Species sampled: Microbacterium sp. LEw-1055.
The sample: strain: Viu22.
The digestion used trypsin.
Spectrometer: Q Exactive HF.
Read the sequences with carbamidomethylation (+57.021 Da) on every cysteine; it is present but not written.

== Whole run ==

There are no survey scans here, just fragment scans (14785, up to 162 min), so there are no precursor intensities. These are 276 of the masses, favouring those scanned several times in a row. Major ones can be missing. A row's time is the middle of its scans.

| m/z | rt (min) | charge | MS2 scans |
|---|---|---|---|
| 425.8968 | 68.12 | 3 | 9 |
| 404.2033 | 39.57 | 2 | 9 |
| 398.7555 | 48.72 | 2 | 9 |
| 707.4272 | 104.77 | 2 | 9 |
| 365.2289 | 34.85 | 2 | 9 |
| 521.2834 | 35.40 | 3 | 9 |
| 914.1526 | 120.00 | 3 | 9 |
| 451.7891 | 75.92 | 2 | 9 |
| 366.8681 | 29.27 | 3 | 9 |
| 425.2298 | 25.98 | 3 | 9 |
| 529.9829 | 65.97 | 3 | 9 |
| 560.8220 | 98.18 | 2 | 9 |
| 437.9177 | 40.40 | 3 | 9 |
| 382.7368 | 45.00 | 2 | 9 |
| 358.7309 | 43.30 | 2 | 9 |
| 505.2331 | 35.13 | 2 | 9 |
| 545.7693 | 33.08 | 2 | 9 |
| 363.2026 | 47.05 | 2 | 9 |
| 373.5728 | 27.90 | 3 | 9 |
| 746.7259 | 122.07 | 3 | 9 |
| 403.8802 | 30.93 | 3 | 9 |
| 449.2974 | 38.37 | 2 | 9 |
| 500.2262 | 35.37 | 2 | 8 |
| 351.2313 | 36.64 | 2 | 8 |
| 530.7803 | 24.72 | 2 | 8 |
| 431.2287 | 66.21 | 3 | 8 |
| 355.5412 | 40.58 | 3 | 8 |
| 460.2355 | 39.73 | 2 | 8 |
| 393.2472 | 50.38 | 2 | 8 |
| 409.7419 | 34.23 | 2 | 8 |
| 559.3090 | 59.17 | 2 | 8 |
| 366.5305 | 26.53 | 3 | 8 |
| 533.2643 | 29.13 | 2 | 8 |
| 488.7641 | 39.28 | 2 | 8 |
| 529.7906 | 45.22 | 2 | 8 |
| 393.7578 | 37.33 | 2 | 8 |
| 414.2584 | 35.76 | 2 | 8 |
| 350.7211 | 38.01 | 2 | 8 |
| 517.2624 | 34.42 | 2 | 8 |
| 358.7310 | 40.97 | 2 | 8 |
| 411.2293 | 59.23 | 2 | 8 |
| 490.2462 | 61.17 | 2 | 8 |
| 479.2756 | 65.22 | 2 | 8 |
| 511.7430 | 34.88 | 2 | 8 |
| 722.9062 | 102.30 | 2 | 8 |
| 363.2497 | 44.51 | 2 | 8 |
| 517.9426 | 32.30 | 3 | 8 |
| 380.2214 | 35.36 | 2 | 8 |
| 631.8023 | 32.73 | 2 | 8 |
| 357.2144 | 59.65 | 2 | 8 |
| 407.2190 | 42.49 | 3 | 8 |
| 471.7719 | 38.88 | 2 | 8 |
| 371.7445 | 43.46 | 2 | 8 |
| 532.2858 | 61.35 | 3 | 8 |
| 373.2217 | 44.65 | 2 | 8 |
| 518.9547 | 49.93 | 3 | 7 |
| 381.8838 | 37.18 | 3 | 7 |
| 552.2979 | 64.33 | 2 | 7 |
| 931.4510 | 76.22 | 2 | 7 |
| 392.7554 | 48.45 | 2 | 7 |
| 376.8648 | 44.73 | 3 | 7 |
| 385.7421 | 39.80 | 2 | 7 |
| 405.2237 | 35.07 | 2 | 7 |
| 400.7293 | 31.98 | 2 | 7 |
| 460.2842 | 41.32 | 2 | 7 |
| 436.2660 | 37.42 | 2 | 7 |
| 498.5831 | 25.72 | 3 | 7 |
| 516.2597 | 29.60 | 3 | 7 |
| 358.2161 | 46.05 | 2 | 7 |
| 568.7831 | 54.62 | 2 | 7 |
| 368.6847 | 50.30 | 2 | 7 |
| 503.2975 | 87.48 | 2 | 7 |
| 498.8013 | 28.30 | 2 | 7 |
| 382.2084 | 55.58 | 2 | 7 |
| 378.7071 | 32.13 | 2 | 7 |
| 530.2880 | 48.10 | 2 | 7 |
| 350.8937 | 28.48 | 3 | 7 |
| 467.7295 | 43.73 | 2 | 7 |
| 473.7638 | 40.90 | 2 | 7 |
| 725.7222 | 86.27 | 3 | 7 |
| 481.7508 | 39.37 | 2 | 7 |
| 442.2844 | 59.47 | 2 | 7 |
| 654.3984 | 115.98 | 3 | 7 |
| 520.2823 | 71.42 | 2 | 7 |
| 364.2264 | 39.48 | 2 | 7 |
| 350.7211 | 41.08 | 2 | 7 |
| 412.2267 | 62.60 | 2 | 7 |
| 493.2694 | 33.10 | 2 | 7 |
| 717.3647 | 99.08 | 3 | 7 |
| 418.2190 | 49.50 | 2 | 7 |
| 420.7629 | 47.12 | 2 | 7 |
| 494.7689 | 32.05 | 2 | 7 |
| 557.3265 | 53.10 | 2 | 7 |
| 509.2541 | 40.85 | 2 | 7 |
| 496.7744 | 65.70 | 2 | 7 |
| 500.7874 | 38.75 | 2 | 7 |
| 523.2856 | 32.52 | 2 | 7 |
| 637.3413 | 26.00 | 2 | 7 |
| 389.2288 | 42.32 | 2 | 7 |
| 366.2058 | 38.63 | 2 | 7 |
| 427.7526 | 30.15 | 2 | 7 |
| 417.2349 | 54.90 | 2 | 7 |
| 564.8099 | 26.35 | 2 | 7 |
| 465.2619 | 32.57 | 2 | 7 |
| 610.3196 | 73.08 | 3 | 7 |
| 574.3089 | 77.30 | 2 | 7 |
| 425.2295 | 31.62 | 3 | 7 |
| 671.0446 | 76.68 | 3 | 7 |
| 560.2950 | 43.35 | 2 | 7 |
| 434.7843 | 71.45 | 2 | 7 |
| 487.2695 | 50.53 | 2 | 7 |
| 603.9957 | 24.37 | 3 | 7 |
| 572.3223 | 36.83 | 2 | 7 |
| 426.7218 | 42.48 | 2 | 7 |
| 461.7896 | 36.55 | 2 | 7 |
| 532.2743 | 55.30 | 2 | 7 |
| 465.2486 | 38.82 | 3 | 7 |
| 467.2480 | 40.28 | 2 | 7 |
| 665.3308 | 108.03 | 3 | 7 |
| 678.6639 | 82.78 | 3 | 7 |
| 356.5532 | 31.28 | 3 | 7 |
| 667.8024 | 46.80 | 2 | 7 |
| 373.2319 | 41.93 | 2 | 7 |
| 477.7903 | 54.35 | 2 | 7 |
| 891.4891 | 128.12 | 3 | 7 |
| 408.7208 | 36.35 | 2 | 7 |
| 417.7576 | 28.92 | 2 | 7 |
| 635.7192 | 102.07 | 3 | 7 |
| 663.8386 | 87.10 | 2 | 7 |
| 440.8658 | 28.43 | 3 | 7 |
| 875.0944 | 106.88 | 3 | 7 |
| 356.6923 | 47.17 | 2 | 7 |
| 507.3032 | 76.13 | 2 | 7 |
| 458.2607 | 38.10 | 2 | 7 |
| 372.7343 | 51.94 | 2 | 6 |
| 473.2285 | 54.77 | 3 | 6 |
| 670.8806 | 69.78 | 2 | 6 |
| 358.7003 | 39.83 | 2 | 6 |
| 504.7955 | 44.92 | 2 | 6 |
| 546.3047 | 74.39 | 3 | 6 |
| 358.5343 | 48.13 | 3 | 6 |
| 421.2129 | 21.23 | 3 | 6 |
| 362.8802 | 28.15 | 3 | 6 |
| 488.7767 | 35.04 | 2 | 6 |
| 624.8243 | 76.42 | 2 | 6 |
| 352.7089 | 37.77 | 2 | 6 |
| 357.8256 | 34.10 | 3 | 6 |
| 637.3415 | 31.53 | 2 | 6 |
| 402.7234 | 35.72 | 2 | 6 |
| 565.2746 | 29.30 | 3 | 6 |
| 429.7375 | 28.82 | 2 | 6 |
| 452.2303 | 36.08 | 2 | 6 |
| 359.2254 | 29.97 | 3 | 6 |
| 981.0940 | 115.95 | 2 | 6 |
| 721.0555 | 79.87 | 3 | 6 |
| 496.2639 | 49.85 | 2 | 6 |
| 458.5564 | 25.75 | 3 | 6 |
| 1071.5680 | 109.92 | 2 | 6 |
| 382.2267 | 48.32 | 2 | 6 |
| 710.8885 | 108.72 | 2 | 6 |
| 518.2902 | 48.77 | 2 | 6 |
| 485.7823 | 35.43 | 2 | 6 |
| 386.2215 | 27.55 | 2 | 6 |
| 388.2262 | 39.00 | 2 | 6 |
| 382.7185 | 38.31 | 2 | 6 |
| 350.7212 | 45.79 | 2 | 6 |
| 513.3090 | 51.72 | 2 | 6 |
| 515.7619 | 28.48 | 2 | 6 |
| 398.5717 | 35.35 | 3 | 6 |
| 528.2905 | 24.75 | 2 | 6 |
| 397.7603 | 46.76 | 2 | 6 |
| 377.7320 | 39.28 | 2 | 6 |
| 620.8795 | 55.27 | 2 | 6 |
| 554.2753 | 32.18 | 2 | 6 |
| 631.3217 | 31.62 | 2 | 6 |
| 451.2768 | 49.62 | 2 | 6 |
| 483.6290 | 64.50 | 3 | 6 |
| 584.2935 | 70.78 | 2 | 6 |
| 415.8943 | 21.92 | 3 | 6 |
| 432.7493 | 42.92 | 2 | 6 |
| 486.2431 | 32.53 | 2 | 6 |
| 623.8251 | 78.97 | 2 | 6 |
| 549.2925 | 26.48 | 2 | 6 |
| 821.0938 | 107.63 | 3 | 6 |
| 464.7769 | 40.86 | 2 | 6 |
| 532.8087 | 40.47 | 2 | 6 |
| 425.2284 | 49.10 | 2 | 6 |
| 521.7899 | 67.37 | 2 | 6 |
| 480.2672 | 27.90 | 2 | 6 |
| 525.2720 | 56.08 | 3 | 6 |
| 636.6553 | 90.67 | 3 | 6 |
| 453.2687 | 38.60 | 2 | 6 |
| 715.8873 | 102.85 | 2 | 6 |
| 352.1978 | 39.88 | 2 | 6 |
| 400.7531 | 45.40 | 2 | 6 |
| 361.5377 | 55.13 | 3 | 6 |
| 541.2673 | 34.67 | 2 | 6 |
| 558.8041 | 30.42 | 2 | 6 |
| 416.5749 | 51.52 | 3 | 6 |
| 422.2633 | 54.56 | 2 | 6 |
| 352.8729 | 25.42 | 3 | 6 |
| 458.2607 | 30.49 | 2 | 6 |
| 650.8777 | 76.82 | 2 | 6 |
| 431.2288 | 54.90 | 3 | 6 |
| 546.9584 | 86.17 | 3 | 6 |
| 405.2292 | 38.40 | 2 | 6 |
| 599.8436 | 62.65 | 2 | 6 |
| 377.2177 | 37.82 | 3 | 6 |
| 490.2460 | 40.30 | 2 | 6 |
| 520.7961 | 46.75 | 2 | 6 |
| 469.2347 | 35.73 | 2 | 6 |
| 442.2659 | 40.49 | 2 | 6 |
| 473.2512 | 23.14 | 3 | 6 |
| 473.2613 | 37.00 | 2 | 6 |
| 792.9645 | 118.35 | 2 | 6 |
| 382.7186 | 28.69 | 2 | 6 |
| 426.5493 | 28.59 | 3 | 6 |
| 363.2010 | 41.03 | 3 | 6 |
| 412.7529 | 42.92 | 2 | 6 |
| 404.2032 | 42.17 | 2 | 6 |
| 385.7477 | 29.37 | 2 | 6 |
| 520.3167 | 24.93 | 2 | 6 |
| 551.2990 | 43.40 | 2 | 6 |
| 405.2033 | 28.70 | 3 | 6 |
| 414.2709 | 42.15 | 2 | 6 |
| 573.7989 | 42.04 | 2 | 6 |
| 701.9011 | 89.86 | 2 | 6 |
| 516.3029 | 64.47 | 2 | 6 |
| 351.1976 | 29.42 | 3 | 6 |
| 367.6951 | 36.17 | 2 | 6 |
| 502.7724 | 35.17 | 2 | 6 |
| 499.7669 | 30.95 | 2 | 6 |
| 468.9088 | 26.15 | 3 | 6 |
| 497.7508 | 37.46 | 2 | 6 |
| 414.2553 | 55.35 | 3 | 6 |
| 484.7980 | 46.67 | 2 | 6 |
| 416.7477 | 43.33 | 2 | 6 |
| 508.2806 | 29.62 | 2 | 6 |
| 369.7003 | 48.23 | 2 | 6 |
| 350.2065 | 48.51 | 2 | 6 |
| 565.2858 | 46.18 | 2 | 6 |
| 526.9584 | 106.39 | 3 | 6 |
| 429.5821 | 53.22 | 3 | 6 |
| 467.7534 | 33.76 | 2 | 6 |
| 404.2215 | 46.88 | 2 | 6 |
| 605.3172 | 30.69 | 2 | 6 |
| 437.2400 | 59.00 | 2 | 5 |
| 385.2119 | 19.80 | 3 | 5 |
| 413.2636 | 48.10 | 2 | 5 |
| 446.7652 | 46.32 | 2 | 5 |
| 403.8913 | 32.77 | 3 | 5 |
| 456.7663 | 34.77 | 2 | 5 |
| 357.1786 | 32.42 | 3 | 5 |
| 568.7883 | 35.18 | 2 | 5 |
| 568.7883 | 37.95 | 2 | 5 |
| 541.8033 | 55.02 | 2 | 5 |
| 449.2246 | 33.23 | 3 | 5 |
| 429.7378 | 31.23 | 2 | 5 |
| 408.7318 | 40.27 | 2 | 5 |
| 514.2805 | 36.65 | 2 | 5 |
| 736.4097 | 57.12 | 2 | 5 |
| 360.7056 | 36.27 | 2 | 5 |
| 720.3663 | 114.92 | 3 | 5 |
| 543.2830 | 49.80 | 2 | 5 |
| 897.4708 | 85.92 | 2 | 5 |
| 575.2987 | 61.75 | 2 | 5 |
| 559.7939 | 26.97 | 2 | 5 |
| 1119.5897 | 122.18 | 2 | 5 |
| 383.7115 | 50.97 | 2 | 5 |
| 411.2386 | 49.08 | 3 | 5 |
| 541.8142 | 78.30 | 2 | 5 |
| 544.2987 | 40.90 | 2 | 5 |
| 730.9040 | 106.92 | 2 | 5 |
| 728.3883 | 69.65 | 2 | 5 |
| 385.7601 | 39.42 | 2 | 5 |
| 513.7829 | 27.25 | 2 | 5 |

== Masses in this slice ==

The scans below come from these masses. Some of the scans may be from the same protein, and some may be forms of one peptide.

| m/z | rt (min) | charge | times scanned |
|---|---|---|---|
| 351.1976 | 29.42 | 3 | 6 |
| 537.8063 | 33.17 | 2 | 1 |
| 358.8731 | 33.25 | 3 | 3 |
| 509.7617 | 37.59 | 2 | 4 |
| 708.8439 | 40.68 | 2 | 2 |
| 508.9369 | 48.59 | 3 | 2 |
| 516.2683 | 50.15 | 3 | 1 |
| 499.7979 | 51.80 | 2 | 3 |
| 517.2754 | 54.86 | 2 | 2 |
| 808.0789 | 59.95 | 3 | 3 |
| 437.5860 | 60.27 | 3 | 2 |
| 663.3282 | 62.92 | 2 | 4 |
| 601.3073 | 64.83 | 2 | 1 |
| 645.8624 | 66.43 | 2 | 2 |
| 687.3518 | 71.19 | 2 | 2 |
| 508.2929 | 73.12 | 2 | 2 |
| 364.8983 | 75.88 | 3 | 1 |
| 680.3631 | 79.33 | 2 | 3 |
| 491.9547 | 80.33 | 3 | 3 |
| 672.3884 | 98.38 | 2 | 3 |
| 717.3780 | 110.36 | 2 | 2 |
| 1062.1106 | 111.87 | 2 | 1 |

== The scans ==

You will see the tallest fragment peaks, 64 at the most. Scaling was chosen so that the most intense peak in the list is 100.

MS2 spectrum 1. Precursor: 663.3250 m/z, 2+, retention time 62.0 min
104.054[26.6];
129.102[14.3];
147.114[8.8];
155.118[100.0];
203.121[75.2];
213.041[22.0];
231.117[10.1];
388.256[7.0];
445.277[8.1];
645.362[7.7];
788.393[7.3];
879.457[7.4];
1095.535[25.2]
Proposed peptide: VMDTSFAEGAGIK - 0.99
Peak annotations:
- 104.05: imm. M
- 129.10: y1-H2O+
- 147.11: y1+
- 203.12: a2+
- 231.12: b2+
- 388.26: y4+
- 445.28: y5+
- 645.36: y7+
- 879.46: y9+
- 1095.54: y11+

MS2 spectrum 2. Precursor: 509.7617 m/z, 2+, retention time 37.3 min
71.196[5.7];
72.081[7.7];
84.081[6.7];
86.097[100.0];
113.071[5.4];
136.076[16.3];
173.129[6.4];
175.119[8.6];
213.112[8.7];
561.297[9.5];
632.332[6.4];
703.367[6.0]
Proposed peptide: SDIAAGISER - 0.90
Peak annotations:
- 86.10: imm. L/I
- 175.12: y1+
- 561.30: y5+
- 632.33: y6+
- 703.37: y7+

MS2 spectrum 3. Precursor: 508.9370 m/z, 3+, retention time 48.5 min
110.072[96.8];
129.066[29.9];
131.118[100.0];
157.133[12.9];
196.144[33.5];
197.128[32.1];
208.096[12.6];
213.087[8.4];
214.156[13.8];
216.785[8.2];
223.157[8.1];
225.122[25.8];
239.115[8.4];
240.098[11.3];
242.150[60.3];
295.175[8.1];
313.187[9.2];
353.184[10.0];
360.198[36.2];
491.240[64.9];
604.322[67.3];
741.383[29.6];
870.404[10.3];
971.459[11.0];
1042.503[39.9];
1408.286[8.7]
Proposed peptide: LQQLATEHLMGARG - 0.99
Peak annotations:
- 110.07: imm. H
- 129.07: internal GA
- 214.16: a2+
- 225.12: b2-NH3+
- 242.15: b2+
- 313.19: internal QLA
- 353.18: b3-NH3+
- 360.20: y4+
- 491.24: y5+
- 604.32: y6+
- 741.38: y7+
- 971.46: y9+
- 1042.50: y10+

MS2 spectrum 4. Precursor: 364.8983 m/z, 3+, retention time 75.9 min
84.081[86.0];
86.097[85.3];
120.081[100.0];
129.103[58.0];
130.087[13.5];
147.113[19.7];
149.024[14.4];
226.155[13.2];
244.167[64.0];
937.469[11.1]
Proposed peptide: LKVFTFLPK - 0.90
Peak annotations:
- 84.08: imm. K-NH3
- 86.10: imm. L/I
- 120.08: imm. F
- 129.10: y1-H2O+
- 130.09: y1-NH3+
- 147.11: y1+
- 226.16: y2-H2O+
- 244.17: y2+

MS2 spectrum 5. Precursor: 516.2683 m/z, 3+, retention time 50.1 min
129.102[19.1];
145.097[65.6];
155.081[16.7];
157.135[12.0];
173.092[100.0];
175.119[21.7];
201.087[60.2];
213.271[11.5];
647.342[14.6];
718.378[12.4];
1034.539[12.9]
Proposed peptide: AEEAIAMIASEKQR - 0.90
Peak annotations:
- 173.09: a2+
- 175.12: y1+
- 201.09: b2+
- 647.34: y5+
- 718.38: y6+

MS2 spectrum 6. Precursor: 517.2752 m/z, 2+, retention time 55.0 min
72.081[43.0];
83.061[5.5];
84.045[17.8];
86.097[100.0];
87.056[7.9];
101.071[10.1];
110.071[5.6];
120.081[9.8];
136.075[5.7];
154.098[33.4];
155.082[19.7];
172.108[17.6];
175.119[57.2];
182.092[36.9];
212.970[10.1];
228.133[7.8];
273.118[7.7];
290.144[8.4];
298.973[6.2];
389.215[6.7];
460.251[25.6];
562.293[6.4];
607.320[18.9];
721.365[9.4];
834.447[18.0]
Proposed peptide: QALNFAVDR - 0.99
Peak annotations:
- 72.08: imm. V
- 84.05: imm. Q-NH3
- 86.10: imm. L/I
- 87.06: imm. N
- 101.07: a1+
- 120.08: imm. F
- 172.11: a2+
- 175.12: y1+
- 182.09: b2-H2O+
- 228.13: internal LN
- 273.12: y2-NH3+
- 290.14: y2+
- 389.22: y3+
- 460.25: y4+
- 607.32: y5+
- 721.37: y6+
- 834.45: y7+

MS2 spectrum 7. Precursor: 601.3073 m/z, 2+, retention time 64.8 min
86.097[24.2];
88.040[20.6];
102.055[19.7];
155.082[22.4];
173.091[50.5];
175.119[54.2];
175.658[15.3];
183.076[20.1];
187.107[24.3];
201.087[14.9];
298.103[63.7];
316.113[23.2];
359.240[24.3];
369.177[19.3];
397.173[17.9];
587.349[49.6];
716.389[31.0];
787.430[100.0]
Proposed peptide: EADVAEIDALR - 0.99
Peak annotations:
- 86.10: imm. L/I
- 88.04: imm. D
- 102.06: a1+
- 173.09: a2+
- 175.12: y1+
- 183.08: b2-H2O+
- 201.09: b2+
- 298.10: b3-H2O+
- 316.11: b3+
- 359.24: y3+
- 397.17: b4-H2O+
- 587.35: y5+
- 716.39: y6+
- 787.43: y7+

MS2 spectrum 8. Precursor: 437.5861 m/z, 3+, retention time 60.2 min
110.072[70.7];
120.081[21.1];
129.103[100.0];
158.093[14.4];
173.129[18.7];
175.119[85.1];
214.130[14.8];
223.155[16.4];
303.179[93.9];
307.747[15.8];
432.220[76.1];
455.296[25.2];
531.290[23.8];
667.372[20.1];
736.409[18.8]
Proposed peptide: GGVKLPDLVEQR - 0.99
Peak annotations:
- 158.09: y1-NH3+
- 175.12: y1+
- 303.18: y2+
- 432.22: y3+
- 455.30: b5+
- 531.29: y4+
- 667.37: b7+

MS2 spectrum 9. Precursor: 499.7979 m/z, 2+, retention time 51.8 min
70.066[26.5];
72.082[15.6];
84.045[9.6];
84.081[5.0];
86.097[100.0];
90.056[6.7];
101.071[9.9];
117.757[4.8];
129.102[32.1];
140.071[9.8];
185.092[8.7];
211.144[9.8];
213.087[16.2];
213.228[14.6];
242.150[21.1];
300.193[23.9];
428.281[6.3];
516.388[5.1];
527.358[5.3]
Proposed peptide: ETLQVKPLA - 0.99
Peak annotations:
- 70.07: imm. P
- 72.08: imm. V
- 84.05: imm. E-H2O
- 84.08: imm. K-NH3
- 86.10: imm. L/I
- 90.06: y1+
- 101.07: imm. Q
- 211.14: internal PL
- 213.09: b2-H2O+
- 242.15: internal LQ
- 300.19: y3+
- 428.28: y4+
- 527.36: y5+

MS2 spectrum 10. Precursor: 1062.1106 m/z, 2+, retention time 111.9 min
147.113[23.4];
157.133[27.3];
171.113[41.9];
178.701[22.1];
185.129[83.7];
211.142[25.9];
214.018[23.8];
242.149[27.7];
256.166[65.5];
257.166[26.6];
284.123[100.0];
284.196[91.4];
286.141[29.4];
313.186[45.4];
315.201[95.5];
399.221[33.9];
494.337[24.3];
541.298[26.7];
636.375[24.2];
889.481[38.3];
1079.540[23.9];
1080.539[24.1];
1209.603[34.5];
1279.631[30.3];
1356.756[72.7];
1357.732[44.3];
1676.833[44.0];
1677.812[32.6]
Proposed peptide: LAALGIDLPVVATPAGSYVPAK - 0.90
Peak annotations:
- 147.11: y1+
- 157.13: a2+
- 185.13: b2+
- 242.15: internal ALG
- 256.17: b3+
- 284.20: internal LGI
- 286.14: internal GID
- 313.19: internal AALG
- 315.20: y3+
- 636.38: b7-H2O+
- 889.48: y9+
- 1356.76: y14+

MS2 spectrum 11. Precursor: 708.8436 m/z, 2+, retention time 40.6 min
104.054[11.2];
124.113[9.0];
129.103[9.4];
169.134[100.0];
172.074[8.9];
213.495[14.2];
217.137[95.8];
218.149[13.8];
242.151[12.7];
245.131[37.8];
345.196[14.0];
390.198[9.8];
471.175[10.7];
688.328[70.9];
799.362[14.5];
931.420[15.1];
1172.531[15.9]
Proposed peptide: IMAGLDQPSNGDAK - 0.90
Peak annotations:
- 104.05: imm. M
- 129.10: y1-H2O+
- 217.14: a2+
- 218.15: y2+
- 242.15: internal AGL
- 245.13: b2+
- 390.20: y4+
- 688.33: y7+
- 799.36: y8-NH3+
- 931.42: y9+
- 1172.53: y12+

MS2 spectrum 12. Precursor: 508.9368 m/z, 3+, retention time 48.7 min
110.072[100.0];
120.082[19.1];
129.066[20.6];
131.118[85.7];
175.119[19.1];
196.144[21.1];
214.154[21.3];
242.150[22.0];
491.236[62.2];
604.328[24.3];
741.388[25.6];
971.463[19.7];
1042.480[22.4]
The same precursor as scan 3 and at about the same time. Recurring here: that scan's b2+, y5+, y6+, y7+ and y9+.
Proposed peptide: LQQLATEHLMGARG - 0.90
Peak annotations:
- 110.07: imm. H
- 129.07: internal GA
- 214.15: a2+
- 242.15: b2+
- 491.24: y5+
- 604.33: y6+
- 741.39: y7+
- 971.46: y9+

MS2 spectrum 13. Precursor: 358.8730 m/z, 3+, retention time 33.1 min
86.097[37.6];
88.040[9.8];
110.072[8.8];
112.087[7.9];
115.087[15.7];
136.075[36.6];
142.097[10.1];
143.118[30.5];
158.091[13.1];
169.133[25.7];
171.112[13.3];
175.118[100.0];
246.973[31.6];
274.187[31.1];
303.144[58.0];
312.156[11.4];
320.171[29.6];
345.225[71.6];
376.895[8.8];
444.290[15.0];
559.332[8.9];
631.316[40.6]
Proposed peptide: YRPVDVAVR - 0.99
Peak annotations:
- 88.04: imm. D
- 112.09: imm. R-NH3
- 136.08: imm. Y
- 143.12: internal VA-CO
- 158.09: y1-NH3+
- 171.11: internal VA
- 175.12: y1+
- 274.19: y2+
- 303.14: b2-NH3+
- 312.16: internal PVD
- 320.17: b2+
- 345.23: y3+
- 444.29: y4+
- 631.32: b5+

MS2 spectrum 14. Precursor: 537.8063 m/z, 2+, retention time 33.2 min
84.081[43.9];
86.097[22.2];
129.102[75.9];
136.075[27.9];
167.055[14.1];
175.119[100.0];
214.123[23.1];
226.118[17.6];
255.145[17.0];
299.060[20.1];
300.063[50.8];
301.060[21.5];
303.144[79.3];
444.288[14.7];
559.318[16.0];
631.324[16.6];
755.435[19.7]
Same neutral mass as scan 13, at another charge and at about the same time. Shared peaks include scan 13's b5+, y1+ and y4+.
Proposed peptide: YRPVDVAVR - 0.99
Peak annotations:
- 136.08: imm. Y
- 175.12: y1+
- 303.14: b2-NH3+
- 444.29: y4+
- 559.32: y5+
- 631.32: b5+
- 755.44: y7+

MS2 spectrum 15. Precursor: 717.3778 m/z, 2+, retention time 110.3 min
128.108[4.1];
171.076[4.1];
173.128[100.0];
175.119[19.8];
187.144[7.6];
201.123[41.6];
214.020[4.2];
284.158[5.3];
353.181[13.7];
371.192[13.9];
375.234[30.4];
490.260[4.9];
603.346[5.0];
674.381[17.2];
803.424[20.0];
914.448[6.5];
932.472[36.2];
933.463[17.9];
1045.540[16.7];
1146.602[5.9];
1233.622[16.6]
Proposed peptide: SLSTIEEALDSLR - 0.99
Peak annotations:
- 173.13: a2+
- 175.12: y1+
- 201.12: b2+
- 371.19: b4-H2O+
- 375.23: y3+
- 490.26: y4+
- 603.35: y5+
- 674.38: y6+
- 803.42: y7+
- 914.45: y8-H2O+
- 932.47: y8+
- 1045.54: y9+
- 1146.60: y10+
- 1233.62: y11+

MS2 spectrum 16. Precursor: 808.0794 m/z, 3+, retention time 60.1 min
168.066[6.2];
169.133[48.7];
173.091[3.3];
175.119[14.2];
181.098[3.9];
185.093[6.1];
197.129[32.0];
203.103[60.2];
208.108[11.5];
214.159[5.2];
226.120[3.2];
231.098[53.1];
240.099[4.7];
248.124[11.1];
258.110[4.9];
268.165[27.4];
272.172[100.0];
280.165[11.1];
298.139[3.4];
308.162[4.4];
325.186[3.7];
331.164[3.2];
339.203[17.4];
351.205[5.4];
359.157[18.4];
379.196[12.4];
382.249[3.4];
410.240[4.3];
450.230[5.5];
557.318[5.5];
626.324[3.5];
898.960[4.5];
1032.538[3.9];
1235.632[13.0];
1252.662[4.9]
Proposed peptide: no peptide assigned

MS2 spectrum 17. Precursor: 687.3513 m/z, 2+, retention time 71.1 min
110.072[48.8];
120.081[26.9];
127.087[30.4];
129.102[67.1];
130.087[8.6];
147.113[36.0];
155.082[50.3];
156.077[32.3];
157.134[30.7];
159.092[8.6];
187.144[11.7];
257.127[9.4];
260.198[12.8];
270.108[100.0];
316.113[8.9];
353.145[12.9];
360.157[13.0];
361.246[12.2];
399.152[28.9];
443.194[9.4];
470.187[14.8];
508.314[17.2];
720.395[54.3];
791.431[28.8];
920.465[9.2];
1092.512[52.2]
Proposed peptide: LAPGDEAPDFTLK - 0.99
Peak annotations:
- 120.08: imm. F
- 129.10: y1-H2O+
- 130.09: y1-NH3+
- 147.11: y1+
- 157.13: a2+
- 260.20: y2+
- 270.11: internal PGD
- 316.11: internal DEA
- 360.16: internal PDF
- 361.25: y3+
- 399.15: internal PGDE
- 470.19: internal PGDEA
- 508.31: y4+
- 720.40: y6+
- 791.43: y7+
- 920.47: y8+
- 1092.51: y10+

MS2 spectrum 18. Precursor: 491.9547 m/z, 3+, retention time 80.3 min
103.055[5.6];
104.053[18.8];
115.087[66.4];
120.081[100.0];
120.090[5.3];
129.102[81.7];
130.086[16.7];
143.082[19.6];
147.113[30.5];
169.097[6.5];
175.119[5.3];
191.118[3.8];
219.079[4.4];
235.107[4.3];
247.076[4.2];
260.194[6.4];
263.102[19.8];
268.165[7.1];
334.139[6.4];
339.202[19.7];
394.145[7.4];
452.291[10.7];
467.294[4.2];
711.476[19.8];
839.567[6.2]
Proposed peptide: AAFDMVKPAVAIIK - 0.90
Peak annotations:
- 104.05: imm. M
- 115.09: a2+
- 120.08: imm. F
- 129.10: y1-H2O+
- 130.09: y1-NH3+
- 143.08: b2+
- 147.11: y1+
- 169.10: internal PA
- 219.08: internal DM-CO
- 235.11: internal FD-CO
- 247.08: internal DM
- 260.19: y2+
- 263.10: internal FD
- 268.17: internal PAV
- 334.14: internal AFD
- 339.20: internal PAVA
- 394.15: internal FDM
- 711.48: y7+
- 839.57: y8+

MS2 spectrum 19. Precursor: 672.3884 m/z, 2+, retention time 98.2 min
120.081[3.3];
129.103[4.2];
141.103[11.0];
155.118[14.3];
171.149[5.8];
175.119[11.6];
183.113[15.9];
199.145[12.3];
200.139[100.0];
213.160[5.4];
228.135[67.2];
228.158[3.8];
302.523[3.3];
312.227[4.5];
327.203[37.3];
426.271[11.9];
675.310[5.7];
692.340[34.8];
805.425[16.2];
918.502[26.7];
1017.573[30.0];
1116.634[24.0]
Proposed peptide: NIVVIIPSFGER - 0.99
Peak annotations:
- 120.08: imm. F
- 171.15: internal VV-CO
- 175.12: y1+
- 199.15: internal VV
- 200.14: a2+
- 213.16: internal IV
- 228.14: b2+
- 312.23: internal IVV
- 327.20: b3+
- 426.27: b4+
- 675.31: y6-NH3+
- 692.34: y6+
- 805.43: y7+
- 918.50: y8+
- 1017.57: y9+
- 1116.63: y10+

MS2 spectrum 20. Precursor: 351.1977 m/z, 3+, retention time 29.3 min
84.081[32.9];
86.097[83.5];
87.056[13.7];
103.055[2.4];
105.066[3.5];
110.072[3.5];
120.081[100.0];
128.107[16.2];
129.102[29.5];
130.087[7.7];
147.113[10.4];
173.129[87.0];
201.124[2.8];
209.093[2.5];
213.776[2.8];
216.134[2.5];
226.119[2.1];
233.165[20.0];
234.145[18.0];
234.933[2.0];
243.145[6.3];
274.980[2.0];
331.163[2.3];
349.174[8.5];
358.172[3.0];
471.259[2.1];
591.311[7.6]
Proposed peptide: SIFLNKDSK - 0.99
Peak annotations:
- 84.08: imm. K-NH3
- 86.10: imm. L/I
- 87.06: imm. N
- 120.08: imm. F
- 129.10: y1-H2O+
- 130.09: y1-NH3+
- 147.11: y1+
- 173.13: a2+
- 201.12: b2+
- 216.13: y2-H2O+
- 234.15: y2+
- 243.15: internal NK
- 331.16: y3-H2O+
- 349.17: y3+
- 358.17: internal NKD
- 471.26: internal LNKD
- 591.31: y5+

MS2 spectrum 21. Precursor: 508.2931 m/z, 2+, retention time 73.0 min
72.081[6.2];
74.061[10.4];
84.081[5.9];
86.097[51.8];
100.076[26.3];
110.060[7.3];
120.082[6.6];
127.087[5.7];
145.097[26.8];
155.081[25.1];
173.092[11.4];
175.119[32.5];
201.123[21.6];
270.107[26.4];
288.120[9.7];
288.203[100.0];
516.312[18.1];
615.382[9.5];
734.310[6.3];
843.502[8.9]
Proposed peptide: ATDLVIDLR - 0.95; or ATDLVLDLR - 0.05
The I/L forms fit the peaks equally well.
Peak annotations, taking the likeliest candidate:
- 72.08: imm. V
- 74.06: imm. T
- 86.10: imm. L/I
- 145.10: a2+
- 155.08: b2-H2O+
- 173.09: b2+
- 175.12: y1+
- 270.11: b3-H2O+
- 288.12: b3+
- 288.20: y2+
- 516.31: y4+
- 615.38: y5+
- 843.50: y7+

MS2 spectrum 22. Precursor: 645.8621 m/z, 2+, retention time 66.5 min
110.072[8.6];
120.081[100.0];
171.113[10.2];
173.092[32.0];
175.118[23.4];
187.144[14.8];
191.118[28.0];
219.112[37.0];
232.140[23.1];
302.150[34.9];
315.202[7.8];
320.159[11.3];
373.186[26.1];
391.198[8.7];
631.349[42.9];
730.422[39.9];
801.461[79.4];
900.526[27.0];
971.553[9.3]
Proposed peptide: FATAVAVSQAIGR - 0.99
Peak annotations:
- 120.08: imm. F
- 171.11: internal AV
- 173.09: internal AT
- 175.12: y1+
- 191.12: a2+
- 219.11: b2+
- 232.14: y2+
- 302.15: b3-H2O+
- 320.16: b3+
- 373.19: b4-H2O+
- 391.20: b4+
- 631.35: y6+
- 730.42: y7+
- 801.46: y8+
- 900.53: y9+
- 971.55: y10+

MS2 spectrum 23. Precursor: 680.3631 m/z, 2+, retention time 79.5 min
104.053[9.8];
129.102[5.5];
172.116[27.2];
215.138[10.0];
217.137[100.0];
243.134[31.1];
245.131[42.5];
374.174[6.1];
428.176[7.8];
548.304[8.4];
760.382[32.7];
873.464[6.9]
Proposed peptide: MIIELPDTNVSK - 0.90
Peak annotations:
- 104.05: imm. M
- 129.10: y1-H2O+
- 215.14: internal IE-CO
- 217.14: a2+
- 243.13: internal IE
- 245.13: b2+
- 428.18: internal PDTN
- 548.30: y5+
- 760.38: y7+
- 873.46: y8+

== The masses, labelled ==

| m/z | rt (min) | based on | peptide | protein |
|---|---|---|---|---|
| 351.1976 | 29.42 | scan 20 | SIFLNKDSK | - |
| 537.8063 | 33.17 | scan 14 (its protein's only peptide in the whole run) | YRPVDVAVR | Uncharacterized protein (A0A4Y3QQ54) (rests on one peptide) |
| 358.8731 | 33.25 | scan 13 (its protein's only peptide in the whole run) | YRPVDVAVR | Uncharacterized protein (A0A4Y3QQ54) (rests on one peptide) |
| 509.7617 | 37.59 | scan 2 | SDIAAGISER | - |
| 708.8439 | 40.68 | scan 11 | IMAGLDQPSNGDAK | - |
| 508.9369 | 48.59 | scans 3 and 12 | LQQLATEHLMGARG | - |
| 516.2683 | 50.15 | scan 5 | AEEAIAMIASEKQR | - |
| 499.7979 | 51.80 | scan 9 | ETLQVKPLA | - |
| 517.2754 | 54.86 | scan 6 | QALNFAVDR | - |
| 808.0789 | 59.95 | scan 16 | unassigned | - |
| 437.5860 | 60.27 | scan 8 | GGVKLPDLVEQR | - |
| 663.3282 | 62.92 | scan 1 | VMDTSFAEGAGIK | - |
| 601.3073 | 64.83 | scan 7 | EADVAEIDALR | - |
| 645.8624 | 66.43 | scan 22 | FATAVAVSQAIGR | - |
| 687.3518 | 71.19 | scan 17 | LAPGDEAPDFTLK | - |
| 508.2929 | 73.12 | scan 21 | ATDLVIDLR | argJ |
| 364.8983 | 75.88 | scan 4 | LKVFTFLPK | - |
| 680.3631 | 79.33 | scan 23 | MIIELPDTNVSK | - |
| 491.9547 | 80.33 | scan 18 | AAFDMVKPAVAIIK | purH |
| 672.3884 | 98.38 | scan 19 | NIVVIIPSFGER | - |
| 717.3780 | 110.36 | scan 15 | SLSTIEEALDSLR | - |
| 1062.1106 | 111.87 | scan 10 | LAALGIDLPVVATPAGSYVPAK | - |